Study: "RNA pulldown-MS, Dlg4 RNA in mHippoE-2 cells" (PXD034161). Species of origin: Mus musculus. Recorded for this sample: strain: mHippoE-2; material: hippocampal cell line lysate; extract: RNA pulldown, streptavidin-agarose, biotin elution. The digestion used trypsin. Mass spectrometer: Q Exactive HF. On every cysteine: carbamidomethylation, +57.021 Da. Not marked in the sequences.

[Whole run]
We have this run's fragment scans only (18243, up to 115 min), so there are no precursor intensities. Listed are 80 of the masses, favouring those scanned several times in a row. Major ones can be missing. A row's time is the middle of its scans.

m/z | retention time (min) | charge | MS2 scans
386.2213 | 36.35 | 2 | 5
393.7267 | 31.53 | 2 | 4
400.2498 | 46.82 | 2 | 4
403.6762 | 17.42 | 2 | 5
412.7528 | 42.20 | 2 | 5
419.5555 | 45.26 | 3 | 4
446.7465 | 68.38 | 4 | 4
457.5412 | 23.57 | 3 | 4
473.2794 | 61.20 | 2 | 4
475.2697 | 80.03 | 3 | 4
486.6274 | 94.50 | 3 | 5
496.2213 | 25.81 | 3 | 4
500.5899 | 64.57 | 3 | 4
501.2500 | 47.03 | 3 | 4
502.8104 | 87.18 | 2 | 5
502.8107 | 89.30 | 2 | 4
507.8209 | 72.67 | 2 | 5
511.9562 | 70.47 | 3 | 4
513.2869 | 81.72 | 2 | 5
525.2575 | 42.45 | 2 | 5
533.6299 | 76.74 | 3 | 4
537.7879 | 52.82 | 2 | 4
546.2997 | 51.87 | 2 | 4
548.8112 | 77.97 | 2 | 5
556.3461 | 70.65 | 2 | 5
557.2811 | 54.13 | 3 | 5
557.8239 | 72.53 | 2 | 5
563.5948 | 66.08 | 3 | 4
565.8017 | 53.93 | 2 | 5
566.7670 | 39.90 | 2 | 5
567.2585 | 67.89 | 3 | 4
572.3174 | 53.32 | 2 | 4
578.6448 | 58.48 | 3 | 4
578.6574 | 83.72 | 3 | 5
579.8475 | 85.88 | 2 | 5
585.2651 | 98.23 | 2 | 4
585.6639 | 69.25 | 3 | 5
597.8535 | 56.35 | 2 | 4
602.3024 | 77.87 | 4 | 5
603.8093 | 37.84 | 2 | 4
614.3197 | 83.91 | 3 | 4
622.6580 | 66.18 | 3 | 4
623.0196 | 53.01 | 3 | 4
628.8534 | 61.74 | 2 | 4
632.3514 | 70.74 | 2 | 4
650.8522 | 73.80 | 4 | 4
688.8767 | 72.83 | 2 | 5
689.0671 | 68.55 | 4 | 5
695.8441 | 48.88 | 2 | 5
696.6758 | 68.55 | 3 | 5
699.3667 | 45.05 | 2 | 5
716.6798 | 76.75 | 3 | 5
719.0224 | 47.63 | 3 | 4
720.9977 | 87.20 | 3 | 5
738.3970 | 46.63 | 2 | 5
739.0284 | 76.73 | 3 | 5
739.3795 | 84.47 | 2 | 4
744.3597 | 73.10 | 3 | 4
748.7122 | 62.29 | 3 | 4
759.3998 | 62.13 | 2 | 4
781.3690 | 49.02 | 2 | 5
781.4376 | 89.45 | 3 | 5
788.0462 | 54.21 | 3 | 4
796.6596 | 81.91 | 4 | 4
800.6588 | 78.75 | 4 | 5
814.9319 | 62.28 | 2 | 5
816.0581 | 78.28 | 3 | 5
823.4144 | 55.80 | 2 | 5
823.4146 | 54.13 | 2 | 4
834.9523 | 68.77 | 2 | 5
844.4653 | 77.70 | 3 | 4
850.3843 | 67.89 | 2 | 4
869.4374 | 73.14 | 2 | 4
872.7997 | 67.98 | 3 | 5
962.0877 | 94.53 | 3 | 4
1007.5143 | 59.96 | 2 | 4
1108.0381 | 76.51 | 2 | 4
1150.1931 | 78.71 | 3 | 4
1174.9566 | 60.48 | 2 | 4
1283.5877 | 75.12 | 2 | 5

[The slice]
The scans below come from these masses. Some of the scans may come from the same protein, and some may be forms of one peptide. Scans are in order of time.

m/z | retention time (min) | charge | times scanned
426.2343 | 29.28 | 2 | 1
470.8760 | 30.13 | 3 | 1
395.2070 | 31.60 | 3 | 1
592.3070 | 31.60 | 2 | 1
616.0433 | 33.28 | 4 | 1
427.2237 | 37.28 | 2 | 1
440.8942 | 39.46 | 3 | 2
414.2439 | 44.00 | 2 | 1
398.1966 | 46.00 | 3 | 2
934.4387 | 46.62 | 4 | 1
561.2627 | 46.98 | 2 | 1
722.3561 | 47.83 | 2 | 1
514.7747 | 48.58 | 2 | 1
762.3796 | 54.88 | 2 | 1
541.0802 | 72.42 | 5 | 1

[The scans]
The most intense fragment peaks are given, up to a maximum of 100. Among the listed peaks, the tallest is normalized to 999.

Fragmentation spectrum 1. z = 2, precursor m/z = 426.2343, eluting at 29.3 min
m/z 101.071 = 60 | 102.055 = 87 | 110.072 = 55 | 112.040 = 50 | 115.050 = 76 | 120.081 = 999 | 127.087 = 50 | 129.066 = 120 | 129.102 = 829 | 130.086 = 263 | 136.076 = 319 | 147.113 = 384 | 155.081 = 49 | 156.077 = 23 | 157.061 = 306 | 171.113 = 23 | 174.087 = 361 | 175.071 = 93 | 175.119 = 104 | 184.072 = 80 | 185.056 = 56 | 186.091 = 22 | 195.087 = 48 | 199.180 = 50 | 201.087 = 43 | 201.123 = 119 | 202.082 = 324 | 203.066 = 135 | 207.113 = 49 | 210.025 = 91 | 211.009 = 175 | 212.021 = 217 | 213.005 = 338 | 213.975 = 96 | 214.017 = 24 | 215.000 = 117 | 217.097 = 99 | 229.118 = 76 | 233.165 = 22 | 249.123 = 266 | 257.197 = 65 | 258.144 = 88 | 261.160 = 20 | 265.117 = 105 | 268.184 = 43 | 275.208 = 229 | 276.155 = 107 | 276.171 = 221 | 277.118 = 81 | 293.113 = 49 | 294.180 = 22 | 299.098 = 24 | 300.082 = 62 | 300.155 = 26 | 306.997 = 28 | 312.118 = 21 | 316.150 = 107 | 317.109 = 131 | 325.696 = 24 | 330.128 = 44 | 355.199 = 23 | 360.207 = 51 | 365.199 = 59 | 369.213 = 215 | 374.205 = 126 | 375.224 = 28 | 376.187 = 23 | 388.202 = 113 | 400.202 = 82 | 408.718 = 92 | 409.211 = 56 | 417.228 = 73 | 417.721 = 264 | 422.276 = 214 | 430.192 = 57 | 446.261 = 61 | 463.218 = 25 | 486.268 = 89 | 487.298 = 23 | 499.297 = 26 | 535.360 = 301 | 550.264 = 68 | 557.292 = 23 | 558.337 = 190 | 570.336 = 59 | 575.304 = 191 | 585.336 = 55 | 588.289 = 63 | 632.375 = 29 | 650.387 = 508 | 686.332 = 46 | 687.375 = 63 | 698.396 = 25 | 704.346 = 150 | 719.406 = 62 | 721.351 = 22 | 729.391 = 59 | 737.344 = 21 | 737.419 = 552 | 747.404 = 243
What each peak is: 120.08: immonium F, 129.10: y1-H2O, 130.09: y1-NH3, 147.11: y1, 174.09: a2, 175.07: int. SD-CO, 184.07: b2-H2O, 185.06: b2-NH3, 201.12: int. DL-CO, 202.08: b2, 203.07: int. SD, 229.12: int. DL, 233.17: int. LF-CO, 257.20: y2-H2O, 261.16: int. LF, 268.18: y4++, 275.21: y2, 276.17: int. FK, 299.10: b3-H2O, 300.08: b3-NH3, 316.15: int. SDL, 317.11: b3, 325.70: y5++, 360.21: y6-H2O++, 369.21: y6++, 376.19: int. DLF, 417.23: prec-H2O++, 417.72: prec-NH3++, 422.28: y3, 430.19: b4, 463.22: int. SDLF, 535.36: y4, 632.38: y5-H2O, 650.39: y5, 719.41: y6-H2O, 737.42: y6
Possible identities:
1. NSDLFKK (secure)

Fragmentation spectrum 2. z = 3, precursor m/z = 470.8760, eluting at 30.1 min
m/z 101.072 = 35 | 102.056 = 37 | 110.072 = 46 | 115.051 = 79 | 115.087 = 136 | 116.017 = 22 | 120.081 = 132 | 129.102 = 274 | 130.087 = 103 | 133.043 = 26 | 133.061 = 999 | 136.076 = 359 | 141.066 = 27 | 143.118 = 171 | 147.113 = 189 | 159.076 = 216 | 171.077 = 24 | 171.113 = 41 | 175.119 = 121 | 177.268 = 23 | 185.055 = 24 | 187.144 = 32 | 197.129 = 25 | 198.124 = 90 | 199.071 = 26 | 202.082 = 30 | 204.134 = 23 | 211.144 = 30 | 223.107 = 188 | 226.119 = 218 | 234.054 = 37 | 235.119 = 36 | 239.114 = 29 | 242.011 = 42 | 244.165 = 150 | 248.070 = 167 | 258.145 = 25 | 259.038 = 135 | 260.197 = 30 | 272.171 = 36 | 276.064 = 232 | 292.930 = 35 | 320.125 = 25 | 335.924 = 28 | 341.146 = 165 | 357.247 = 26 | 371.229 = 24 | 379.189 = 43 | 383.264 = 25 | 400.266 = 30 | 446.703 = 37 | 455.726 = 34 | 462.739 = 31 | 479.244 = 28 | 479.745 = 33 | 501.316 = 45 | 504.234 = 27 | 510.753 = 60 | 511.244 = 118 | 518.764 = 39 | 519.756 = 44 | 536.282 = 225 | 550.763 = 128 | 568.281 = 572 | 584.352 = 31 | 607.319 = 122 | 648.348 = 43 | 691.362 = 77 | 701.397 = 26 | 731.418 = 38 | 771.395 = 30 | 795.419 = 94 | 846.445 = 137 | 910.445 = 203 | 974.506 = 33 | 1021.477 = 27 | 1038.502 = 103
What each peak is: 101.07: immonium Q, 120.08: immonium F, 129.10: y1-H2O, 130.09: y1-NH3, 133.04: immonium C(cam), 147.11: y1, 244.17: y2, 248.07: a2, 276.06: b2, 341.15: int. PQD, 379.19: y9+++, 400.27: y3, 455.73: y7++, 501.32: y4, 510.75: y8-H2O++, 511.24: y8-NH3++, 519.76: y8++, 536.28: y9-CH4SO++, 568.28: y9++, 584.35: y5-CH4SO, 648.35: y5, 731.42: y6-CH4SO, 795.42: y6, 846.45: y7-CH4SO, 910.45: y7, 974.51: y8-CH4SO, 1021.48: y8-NH3, 1038.50: y8
Possible identities:
1. DCPQDFM(ox)TRPK (secure)

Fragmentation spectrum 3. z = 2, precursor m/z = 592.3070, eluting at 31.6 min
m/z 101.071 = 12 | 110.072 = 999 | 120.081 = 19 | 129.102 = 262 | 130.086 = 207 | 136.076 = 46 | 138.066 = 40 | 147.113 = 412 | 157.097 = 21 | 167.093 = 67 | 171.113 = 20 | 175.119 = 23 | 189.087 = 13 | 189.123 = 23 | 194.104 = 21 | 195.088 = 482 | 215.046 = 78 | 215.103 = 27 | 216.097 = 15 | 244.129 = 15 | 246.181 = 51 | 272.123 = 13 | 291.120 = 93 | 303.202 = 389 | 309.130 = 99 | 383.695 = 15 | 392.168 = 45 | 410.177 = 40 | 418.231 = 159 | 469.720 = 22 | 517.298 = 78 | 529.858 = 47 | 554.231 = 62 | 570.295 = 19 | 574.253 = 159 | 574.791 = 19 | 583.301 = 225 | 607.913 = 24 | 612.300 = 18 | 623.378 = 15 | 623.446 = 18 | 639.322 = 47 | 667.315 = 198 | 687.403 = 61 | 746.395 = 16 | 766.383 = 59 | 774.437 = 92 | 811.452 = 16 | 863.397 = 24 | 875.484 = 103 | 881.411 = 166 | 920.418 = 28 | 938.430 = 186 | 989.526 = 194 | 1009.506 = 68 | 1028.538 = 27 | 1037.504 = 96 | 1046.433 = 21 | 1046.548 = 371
What each peak is: 110.07: immonium H, 129.10: y1-H2O, 130.09: y1-NH3, 147.11: y1, 157.10: int. GV, 167.09: a2, 171.11: int. GL, 189.09: int. TS, 195.09: b2, 215.10: int. VD, 216.10: int. NT, 246.18: y2, 272.12: int. VDG, 291.12: b3-H2O, 303.20: y3, 309.13: b3, 383.70: b8++, 392.17: b4-H2O, 410.18: b4, 418.23: y4, 469.72: b10++, 517.30: y5, 554.23: b6, 583.30: prec-H2O++, 639.32: a7, 667.32: b7, 687.40: y7, 766.38: b8, 774.44: y8, 863.40: b9-H2O, 875.48: y9, 881.41: b9, 920.42: b10-H2O, 938.43: b10, 989.53: y10, 1009.51: a11, 1028.54: y11-H2O, 1037.50: b11, 1046.55: y11
Possible identities:
1. HGNTSGLVDGVK (secure)

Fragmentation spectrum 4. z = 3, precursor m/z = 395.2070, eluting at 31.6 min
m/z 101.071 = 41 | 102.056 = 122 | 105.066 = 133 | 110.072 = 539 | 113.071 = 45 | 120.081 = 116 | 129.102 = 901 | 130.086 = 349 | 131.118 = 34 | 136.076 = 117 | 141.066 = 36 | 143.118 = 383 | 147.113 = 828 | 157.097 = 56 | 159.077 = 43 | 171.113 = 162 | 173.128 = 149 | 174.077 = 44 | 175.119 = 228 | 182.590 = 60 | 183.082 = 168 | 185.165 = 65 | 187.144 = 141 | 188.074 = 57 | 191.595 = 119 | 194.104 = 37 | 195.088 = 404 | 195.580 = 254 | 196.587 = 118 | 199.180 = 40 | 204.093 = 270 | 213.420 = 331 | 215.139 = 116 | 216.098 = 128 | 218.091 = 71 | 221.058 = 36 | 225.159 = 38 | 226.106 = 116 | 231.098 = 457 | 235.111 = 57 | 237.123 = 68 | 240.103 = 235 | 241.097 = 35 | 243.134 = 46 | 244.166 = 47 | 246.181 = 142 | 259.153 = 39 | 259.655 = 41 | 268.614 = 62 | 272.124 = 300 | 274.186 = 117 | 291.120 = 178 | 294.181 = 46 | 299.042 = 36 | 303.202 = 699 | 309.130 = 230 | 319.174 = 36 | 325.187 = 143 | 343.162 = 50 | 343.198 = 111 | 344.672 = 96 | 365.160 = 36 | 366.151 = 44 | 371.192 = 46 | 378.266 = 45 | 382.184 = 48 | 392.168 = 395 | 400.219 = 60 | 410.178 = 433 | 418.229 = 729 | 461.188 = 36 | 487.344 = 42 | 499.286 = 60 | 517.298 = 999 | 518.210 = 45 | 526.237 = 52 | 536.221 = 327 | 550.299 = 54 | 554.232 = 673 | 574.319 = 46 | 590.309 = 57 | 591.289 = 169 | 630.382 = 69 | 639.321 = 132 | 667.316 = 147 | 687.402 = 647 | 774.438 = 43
Same neutral mass as scan 3, at another charge and at about the same time. The peaks in common include that scan's b7, y1, y2, y3, y4, y5, y7 and y8.
What each peak is: 110.07: immonium H, 129.10: y1-H2O, 130.09: y1-NH3, 143.12: int. GL-CO, 147.11: y1, 157.10: int. GV, 171.11: int. GL, 195.09: b2, 196.59: b4-H2O++, 216.10: int. NT, 240.10: b5-H2O++, 246.18: y2, 259.15: y5++, 268.61: b6-H2O++, 272.12: int. VDG, 291.12: b3-H2O, 303.20: y3, 309.13: b3, 371.19: int. VDGV, 382.18: a4, 392.17: b4-H2O, 400.22: y4-H2O, 410.18: b4, 418.23: y4, 499.29: y5-H2O, 517.30: y5, 526.24: a6, 536.22: b6-H2O, 554.23: b6, 630.38: y6, 639.32: a7, 667.32: b7, 687.40: y7, 774.44: y8
Possible identities:
1. HGNTSGLVDGVK (secure)

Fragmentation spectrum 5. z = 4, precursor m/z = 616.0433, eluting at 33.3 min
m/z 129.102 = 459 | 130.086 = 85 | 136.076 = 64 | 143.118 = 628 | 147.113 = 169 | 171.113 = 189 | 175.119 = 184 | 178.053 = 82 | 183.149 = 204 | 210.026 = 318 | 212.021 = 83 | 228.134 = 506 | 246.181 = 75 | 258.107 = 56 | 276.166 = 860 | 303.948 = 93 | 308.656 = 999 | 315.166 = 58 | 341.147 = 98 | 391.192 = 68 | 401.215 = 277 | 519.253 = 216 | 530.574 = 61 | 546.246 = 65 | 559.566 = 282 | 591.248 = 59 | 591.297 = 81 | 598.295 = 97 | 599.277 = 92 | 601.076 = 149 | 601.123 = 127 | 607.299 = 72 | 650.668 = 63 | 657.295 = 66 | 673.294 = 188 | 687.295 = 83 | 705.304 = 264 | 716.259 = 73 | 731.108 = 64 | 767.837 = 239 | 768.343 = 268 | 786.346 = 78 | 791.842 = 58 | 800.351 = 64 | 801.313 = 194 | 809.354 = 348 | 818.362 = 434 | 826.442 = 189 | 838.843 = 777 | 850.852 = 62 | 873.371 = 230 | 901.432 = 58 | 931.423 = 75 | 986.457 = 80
What each peak is: 175.12: y1, 276.17: y2, 308.66: y5++, 315.17: b3, 341.15: int. PQD, 391.19: y3, 519.25: y4, 598.30: y5-H2O, 599.28: y5-NH3, 687.30: b7-H2O, 705.30: b7, 767.84: b14++, 768.34: b14++ iso1, 809.35: b15-H2O++, 818.36: b15++, 826.44: y7, 901.43: b9
Possible identities:
1. GKEDSSTPVM(ox)KDENTPIPQDTR (probable)

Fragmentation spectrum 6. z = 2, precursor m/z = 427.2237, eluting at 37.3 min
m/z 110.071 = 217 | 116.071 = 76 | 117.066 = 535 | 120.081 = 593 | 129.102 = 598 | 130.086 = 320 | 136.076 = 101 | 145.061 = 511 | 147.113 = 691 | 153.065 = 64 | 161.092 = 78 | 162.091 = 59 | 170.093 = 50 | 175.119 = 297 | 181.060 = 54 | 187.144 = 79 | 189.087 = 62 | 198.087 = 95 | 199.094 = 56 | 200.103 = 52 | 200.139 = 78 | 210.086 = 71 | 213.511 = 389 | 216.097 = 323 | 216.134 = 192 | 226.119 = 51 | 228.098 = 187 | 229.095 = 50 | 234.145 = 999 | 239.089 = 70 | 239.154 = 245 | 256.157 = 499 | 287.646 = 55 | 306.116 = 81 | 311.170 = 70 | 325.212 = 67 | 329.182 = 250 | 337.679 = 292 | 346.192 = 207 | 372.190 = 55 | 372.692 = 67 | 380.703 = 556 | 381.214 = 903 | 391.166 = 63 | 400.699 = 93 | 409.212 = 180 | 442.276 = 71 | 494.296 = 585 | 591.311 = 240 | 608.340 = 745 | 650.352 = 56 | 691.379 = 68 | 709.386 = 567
What each peak is: 117.07: a2, 120.08: immonium F, 129.10: y1-H2O, 130.09: y1-NH3, 145.06: b2, 147.11: y1, 161.09: int. ST-CO, 189.09: int. ST, 198.09: int. TN-H2O, 216.10: int. TN, 216.13: y2-H2O, 228.10: b3-H2O, 234.15: y2, 311.17: int. TNL-H2O, 329.18: int. TNL, 346.19: y6-H2O++, 381.21: y3, 494.30: y4, 591.31: y5-NH3, 608.34: y5, 691.38: y6-H2O, 709.39: y6
Possible identities:
1. GSTNLFSK (secure)

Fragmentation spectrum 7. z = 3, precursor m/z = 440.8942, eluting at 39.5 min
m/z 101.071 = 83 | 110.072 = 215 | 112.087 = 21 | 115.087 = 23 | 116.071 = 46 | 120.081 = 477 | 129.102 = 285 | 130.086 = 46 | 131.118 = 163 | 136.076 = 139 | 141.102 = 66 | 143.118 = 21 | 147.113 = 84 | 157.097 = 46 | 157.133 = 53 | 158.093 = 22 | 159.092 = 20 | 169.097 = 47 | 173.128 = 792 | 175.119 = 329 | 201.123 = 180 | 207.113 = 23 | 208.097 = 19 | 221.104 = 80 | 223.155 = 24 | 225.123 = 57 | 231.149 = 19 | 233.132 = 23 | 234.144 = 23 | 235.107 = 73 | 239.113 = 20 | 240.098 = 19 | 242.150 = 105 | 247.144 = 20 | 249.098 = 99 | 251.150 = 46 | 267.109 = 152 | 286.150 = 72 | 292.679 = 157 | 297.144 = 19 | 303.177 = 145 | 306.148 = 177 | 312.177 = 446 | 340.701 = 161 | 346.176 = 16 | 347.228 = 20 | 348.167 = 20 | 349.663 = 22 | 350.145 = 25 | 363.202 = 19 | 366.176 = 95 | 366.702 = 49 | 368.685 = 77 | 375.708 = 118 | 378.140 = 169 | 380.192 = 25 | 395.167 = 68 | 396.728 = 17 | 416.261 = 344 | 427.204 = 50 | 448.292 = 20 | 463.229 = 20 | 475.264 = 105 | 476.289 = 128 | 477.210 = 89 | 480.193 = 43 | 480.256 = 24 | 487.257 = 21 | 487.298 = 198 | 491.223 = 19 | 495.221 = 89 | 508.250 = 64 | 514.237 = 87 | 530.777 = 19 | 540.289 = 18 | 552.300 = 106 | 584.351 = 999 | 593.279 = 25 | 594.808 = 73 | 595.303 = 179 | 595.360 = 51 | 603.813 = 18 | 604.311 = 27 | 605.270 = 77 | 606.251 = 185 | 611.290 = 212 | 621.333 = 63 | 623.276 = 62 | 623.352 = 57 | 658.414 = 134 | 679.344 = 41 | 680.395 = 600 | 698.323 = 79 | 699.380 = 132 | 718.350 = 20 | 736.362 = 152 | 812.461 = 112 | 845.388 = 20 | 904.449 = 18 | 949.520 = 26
What each peak is: 110.07: immonium H, 112.09: immonium R-NH3, 120.08: immonium F, 136.08: immonium Y, 158.09: y1-NH3, 175.12: y1, 297.14: y5-H2O++, 303.18: b5-H2O++, 306.15: y5++, 312.18: y2, 346.18: b3-NH3, 349.66: y6++, 363.20: b3, 427.20: y3, 448.29: a4, 476.29: b4, 514.24: y4, 593.28: y5-H2O, 595.36: a5, 611.29: y5, 623.35: b5, 698.32: y6, 845.39: y7
Possible identities:
1. KYALFSPSDHR (secure)
Probable second peptide in the scan: LQEHLDPALQR, 3+, precursor 440.57. Ions: 242.15: b2, 416.26: y3, 487.30: y4, 508.25: b4, 584.35: y5, 621.33: b5, 699.38: y6, 736.36: b6, 812.46: y7, 904.45: b8, 949.52: y8

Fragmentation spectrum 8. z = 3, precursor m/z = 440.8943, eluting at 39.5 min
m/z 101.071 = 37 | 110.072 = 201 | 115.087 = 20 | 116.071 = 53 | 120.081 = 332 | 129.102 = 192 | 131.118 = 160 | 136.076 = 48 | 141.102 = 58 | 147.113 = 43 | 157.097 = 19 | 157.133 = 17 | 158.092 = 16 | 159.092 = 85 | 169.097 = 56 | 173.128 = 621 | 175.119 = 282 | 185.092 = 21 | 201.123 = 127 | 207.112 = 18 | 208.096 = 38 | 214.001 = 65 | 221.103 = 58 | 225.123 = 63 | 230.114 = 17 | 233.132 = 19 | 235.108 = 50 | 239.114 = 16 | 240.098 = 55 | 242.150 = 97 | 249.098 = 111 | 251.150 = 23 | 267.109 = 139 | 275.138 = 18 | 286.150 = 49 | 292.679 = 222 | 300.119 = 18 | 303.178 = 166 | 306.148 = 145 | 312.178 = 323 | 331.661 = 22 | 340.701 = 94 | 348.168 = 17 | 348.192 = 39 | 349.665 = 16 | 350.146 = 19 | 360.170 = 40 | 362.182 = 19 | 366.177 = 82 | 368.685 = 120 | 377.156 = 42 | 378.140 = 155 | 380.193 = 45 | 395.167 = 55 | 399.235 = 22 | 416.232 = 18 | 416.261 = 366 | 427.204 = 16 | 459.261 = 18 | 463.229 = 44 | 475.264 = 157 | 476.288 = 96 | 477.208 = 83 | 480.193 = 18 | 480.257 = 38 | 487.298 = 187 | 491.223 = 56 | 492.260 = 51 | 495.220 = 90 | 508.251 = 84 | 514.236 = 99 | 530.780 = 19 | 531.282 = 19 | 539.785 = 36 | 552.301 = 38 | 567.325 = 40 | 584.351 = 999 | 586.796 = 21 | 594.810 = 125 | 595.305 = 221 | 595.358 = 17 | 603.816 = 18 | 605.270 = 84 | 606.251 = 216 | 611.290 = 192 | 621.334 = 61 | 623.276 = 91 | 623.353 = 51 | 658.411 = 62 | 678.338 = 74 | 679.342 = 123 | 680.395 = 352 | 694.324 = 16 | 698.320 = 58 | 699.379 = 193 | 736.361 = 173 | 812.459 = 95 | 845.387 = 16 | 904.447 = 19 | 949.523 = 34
Same precursor as scan 7 and at about the same time. Recurring here: that scan's y2, y3, y4, y5, y5++, y6, y6++ and y7.
What each peak is: 110.07: immonium H, 120.08: immonium F, 136.08: immonium Y, 158.09: y1-NH3, 175.12: y1, 275.14: b2-NH3, 300.12: int. PSD, 303.18: b5-H2O++, 306.15: y5++, 312.18: y2, 348.19: int. YAL, 349.67: y6++, 427.20: y3, 459.26: b4-NH3, 476.29: b4, 514.24: y4, 595.36: a5, 611.29: y5, 623.35: b5, 698.32: y6, 845.39: y7
Possible identities:
1. KYALFSPSDHR (secure)
Probable second peptide in the scan: LQEHLDPALQR, 3+, precursor 440.57. Ions: 242.15: b2, 416.26: y3, 487.30: y4, 508.25: b4, 584.35: y5, 621.33: b5, 699.38: y6, 736.36: b6, 812.46: y7, 904.45: b8, 949.52: y8

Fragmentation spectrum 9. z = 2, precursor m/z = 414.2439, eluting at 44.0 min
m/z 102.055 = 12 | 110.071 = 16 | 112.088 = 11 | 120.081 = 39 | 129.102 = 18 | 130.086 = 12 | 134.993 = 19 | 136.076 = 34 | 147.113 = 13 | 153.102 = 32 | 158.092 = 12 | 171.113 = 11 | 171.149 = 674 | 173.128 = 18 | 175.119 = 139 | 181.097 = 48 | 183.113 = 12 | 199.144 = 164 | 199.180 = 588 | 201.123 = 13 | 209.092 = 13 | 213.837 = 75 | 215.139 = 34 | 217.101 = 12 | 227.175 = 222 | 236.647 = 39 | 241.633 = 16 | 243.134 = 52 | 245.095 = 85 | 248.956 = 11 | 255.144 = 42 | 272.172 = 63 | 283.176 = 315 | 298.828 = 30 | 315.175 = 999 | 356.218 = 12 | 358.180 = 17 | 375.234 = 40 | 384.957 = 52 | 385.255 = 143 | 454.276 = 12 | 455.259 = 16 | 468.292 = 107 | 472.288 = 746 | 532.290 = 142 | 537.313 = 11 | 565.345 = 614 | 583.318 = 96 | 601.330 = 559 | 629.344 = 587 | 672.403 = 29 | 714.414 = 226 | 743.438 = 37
What each peak is: 112.09: immonium R-NH3, 158.09: y1-NH3, 171.15: a2, 175.12: y1, 199.14: b2, 217.10: int. PM(ox)-CO, 245.10: int. PM(ox), 255.14: y2-NH3, 272.17: y2, 283.18: y5-CH4SO++, 315.18: y5++, 358.18: int. PM(ox)L, 385.26: y3, 468.29: y4-CH4SO, 532.29: y4, 565.35: y5-CH4SO, 629.34: y5
Possible identities:
1. VVPM(ox)LPR (secure)

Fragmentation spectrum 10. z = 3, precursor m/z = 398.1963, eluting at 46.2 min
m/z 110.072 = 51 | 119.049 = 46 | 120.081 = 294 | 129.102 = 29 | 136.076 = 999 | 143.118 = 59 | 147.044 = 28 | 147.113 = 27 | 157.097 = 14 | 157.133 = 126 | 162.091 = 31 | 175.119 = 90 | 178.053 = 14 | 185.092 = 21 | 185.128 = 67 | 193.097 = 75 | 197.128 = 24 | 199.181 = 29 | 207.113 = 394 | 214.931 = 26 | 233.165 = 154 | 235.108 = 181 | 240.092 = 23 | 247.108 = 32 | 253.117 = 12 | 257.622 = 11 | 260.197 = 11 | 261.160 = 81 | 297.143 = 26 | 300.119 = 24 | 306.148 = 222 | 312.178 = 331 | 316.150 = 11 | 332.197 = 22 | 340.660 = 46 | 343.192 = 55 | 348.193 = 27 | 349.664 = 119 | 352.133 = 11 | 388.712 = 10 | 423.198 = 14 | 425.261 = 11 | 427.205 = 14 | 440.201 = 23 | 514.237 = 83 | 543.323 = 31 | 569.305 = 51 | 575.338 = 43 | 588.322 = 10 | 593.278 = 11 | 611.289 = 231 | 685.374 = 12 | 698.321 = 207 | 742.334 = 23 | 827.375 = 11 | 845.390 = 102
Relative to scan 7, this peptide measures about 128.09 Da lighter. The peaks in common include scan 7's y2, y3, y4, y5, y5++, y6, y6++ and y7. Shifted by that mass: that scan's b3 to 235.11 (b2 here), b4 to 348.19 (b3 here).
What each peak is: 110.07: immonium H, 120.08: immonium F, 136.08: immonium Y, 157.10: int. SP-CO, 157.13: int. AL-CO, 175.12: y1, 185.09: int. SP, 185.13: int. AL, 207.11: a2, 233.17: int. LF-CO, 235.11: b2, 257.62: y4++, 261.16: int. LF, 297.14: y5-H2O++, 300.12: int. PSD, 306.15: y5++, 312.18: y2, 332.20: int. ALF, 340.66: y6-H2O++, 348.19: b3, 349.66: y6++, 423.20: y7++, 427.21: y3, 514.24: y4, 593.28: y5-H2O, 611.29: y5, 698.32: y6, 827.38: y7-H2O, 845.39: y7
Possible identities:
1. YALFSPSDHR (secure)

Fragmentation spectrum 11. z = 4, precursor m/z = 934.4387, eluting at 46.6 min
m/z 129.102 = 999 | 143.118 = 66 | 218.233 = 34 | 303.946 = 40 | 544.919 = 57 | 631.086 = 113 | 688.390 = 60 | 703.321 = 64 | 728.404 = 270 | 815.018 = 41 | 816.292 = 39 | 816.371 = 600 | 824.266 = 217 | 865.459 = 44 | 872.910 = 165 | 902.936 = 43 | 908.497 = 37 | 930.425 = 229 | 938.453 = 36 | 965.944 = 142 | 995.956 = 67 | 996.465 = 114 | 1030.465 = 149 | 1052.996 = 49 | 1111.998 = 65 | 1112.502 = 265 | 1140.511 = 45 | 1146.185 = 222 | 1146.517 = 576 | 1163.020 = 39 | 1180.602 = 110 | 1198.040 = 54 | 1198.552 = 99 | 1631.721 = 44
What each peak is: 143.12: a2, 703.32: y12++, 728.40: y6, 816.37: y14++, 865.46: y7, 872.91: y15++, 902.94: b16++, 930.43: y16++, 938.45: b17++, 965.94: y17++, 995.96: b18++, 996.47: b18++ iso1, 1030.47: y18++, 1112.00: y19++, 1146.19: y30+++, 1146.52: y30+++ iso1, 1198.04: y21++, 1198.55: y21++ iso1, 1631.72: y14
Possible identities:
1. AVKPESNDKEIEATYEADIPEEGCGHHPLQQSR (probable)

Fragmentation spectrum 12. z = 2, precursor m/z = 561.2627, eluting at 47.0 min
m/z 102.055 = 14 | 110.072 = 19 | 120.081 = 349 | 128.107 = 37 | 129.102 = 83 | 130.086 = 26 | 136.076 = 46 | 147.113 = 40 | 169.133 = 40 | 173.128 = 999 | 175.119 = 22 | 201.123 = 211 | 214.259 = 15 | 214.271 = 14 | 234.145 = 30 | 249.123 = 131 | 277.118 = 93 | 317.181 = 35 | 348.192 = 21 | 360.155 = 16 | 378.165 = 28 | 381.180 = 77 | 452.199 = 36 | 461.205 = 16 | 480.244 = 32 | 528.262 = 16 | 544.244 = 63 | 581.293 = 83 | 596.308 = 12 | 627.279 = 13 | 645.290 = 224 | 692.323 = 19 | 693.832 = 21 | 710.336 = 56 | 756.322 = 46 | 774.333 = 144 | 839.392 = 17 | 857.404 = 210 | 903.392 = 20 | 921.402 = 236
What each peak is: 102.06: immonium E, 120.08: immonium F, 129.10: y1-H2O, 130.09: y1-NH3, 136.08: immonium Y, 147.11: y1, 173.13: a2, 201.12: b2, 234.15: y2, 249.12: int. FE-CO, 277.12: int. FE, 317.18: y3-CH4SO, 348.19: b3, 360.16: int. FET-H2O, 378.17: int. FET, 381.18: y3, 452.20: y7-H2O++, 461.21: y7++, 480.24: y4-CH4SO, 544.24: y4, 581.29: y5-CH4SO, 627.28: y5-H2O, 645.29: y5, 710.34: y6-CH4SO, 756.32: y6-H2O, 774.33: y6, 857.40: y7-CH4SO, 903.39: y7-H2O, 921.40: y7
Possible identities:
1. SIFETYM(ox)SK (secure)

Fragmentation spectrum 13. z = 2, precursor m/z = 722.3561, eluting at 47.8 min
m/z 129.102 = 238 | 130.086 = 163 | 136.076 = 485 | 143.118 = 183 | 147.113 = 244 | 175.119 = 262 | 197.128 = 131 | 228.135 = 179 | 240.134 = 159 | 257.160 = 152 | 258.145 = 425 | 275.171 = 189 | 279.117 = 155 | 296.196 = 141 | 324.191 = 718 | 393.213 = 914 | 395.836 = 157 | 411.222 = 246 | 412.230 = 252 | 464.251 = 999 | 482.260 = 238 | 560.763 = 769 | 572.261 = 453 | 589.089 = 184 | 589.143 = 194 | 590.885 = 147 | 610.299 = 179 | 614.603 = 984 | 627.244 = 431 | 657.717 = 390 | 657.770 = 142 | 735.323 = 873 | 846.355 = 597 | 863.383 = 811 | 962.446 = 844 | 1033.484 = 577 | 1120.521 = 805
What each peak is: 129.10: y1-H2O, 130.09: y1-NH3, 136.08: immonium Y, 147.11: y1, 197.13: a2, 228.14: int. VQ, 257.16: y2-H2O, 258.15: y2-NH3, 275.17: y2, 296.20: a3, 324.19: b3, 393.21: b4-H2O, 411.22: b4, 412.23: y3, 464.25: b5-H2O, 482.26: b5, 560.76: y9++, 572.26: y4, 610.30: y10++, 735.32: y5, 846.36: y6-NH3, 863.38: y6, 962.45: y7, 1033.48: y8, 1120.52: y9
Possible identities:
1. (pyro)-QIVSAVQYCHQK (secure)

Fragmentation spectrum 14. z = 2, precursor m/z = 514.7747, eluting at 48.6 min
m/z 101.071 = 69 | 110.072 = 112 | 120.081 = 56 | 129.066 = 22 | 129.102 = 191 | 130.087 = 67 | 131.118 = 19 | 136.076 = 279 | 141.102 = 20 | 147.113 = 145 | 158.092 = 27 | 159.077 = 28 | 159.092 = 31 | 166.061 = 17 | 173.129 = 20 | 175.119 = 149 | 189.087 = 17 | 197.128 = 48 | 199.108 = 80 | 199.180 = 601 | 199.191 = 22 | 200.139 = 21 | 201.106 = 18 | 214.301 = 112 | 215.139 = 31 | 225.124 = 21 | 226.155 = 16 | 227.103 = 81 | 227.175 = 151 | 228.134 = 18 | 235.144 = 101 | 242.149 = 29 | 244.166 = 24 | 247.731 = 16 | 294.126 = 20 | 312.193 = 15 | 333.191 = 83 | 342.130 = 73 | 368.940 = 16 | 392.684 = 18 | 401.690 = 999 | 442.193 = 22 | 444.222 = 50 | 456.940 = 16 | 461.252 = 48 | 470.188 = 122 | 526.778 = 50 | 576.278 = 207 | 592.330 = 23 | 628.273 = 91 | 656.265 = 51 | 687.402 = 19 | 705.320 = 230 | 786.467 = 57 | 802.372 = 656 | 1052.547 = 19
What each peak is: 101.07: immonium Q, 129.10: y1-H2O, 130.09: y1-NH3, 147.11: y1, 159.09: immonium W, 199.11: int. PE-CO, 199.18: a2, 227.10: int. PE, 227.18: b2, 333.19: y2, 342.13: int. PED, 392.68: y6-H2O++, 401.69: y6++, 444.22: y3-NH3, 461.25: y3, 470.19: int. PEDQ, 576.28: y4, 656.27: int. PEDQW, 705.32: y5, 802.37: y6
Possible identities:
1. LLPEDQWK (secure)

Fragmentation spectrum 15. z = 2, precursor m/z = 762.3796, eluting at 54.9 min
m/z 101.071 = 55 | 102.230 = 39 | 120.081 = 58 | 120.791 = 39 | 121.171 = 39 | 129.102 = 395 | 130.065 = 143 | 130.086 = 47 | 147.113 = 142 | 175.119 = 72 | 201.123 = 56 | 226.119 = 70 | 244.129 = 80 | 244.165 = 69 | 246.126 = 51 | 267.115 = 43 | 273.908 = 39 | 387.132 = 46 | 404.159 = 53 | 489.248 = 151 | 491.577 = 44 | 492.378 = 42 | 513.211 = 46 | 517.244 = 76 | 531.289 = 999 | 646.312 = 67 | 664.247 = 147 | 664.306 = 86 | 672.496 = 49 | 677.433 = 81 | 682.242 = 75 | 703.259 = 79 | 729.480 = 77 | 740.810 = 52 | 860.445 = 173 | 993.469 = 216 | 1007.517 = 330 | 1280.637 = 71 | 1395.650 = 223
What each peak is: 120.08: immonium F, 175.12: y1, 226.12: b2-H2O, 244.13: b2, 387.13: b3-NH3, 404.16: b3, 489.25: a4, 517.24: b4, 531.29: y5, 646.31: y6, 664.31: b5, 860.45: y8, 993.47: b8, 1007.52: y9, 1280.64: y11, 1395.65: y12
Possible identities:
1. KDCIFTIDPSTAR (secure)

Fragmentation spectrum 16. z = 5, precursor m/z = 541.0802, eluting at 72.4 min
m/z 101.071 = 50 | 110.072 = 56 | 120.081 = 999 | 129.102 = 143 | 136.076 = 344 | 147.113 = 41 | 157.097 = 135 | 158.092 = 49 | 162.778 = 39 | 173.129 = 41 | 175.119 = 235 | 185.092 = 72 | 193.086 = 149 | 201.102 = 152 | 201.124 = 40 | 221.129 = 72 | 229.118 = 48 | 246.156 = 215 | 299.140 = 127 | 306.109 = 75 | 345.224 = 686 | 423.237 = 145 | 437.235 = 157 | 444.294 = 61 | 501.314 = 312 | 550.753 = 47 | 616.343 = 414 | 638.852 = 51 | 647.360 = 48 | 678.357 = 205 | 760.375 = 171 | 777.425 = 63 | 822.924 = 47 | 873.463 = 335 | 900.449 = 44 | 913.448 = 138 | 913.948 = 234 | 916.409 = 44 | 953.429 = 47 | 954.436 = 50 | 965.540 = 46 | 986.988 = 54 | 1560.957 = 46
What each peak is: 110.07: immonium H, 120.08: immonium F, 129.10: int. GV-CO, 157.10: int. GV, 158.09: y1-NH3, 175.12: y1, 185.09: int. PS, 201.12: int. DI-CO, 229.12: int. DI, 246.16: y2, 345.22: y3, 437.24: b7++, 444.29: y4, 501.31: y5, 616.34: y6, 760.38: b6, 822.92: y15++, 873.46: b7, 913.45: b16++, 913.95: b16++ iso1, 986.99: b17++
Possible identities:
1. KFHEAFIPSPDGDRDIFIDGVVAR (probable)

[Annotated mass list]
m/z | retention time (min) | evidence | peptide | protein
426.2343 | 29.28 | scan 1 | NSDLFKK | Dis3l2
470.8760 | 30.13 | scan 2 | DCPQDFM(ox)TRPK | Dis3l2
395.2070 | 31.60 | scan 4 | HGNTSGLVDGVK | Dis3l2
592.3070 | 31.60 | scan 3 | HGNTSGLVDGVK | Dis3l2
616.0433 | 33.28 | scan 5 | GKEDSSTPVM(ox)KDENTPIPQDTR | Dis3l2
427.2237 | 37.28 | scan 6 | GSTNLFSK | Mark3
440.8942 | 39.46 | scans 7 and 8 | KYALFSPSDHR | Dis3l2
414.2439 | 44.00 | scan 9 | VVPM(ox)LPR | Dis3l2
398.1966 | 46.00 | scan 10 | YALFSPSDHR | Dis3l2
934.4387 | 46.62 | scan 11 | AVKPESNDKEIEATYEADIPEEGCGHHPLQQSR | Dis3l2
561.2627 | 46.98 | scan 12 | SIFETYM(ox)SK | Dis3l2
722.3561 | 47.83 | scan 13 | (pyro)-QIVSAVQYCHQK | Mark3 (or a close relative)
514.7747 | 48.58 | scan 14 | LLPEDQWK | Dis3l2
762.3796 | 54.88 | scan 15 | KDCIFTIDPSTAR | Dis3l2
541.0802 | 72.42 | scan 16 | KFHEAFIPSPDGDRDIFIDGVVAR | Dis3l2

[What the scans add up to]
- Scans 1, 2, 3, 4, 5, 7, 8, 9, 10, 11, 12, 14, 15 and 16: 12 peptides of DIS3-like exonuclease 2 (Dis3l2, Q8CI75). These scans cover residues 48-56, 79-102, 115-155, 178-189, 199-220, 256-272, 282-292, 374-386 and 438-444 of its 870 residues.
- Scans 6 and 13: 2 peptides of MAP/microtubule affinity-regulating kinase 3 (Mark3, Q03141). These scans cover residues 161-172 and 600-607 of its 753 residues. 1 of the peptides could also come from a close relative.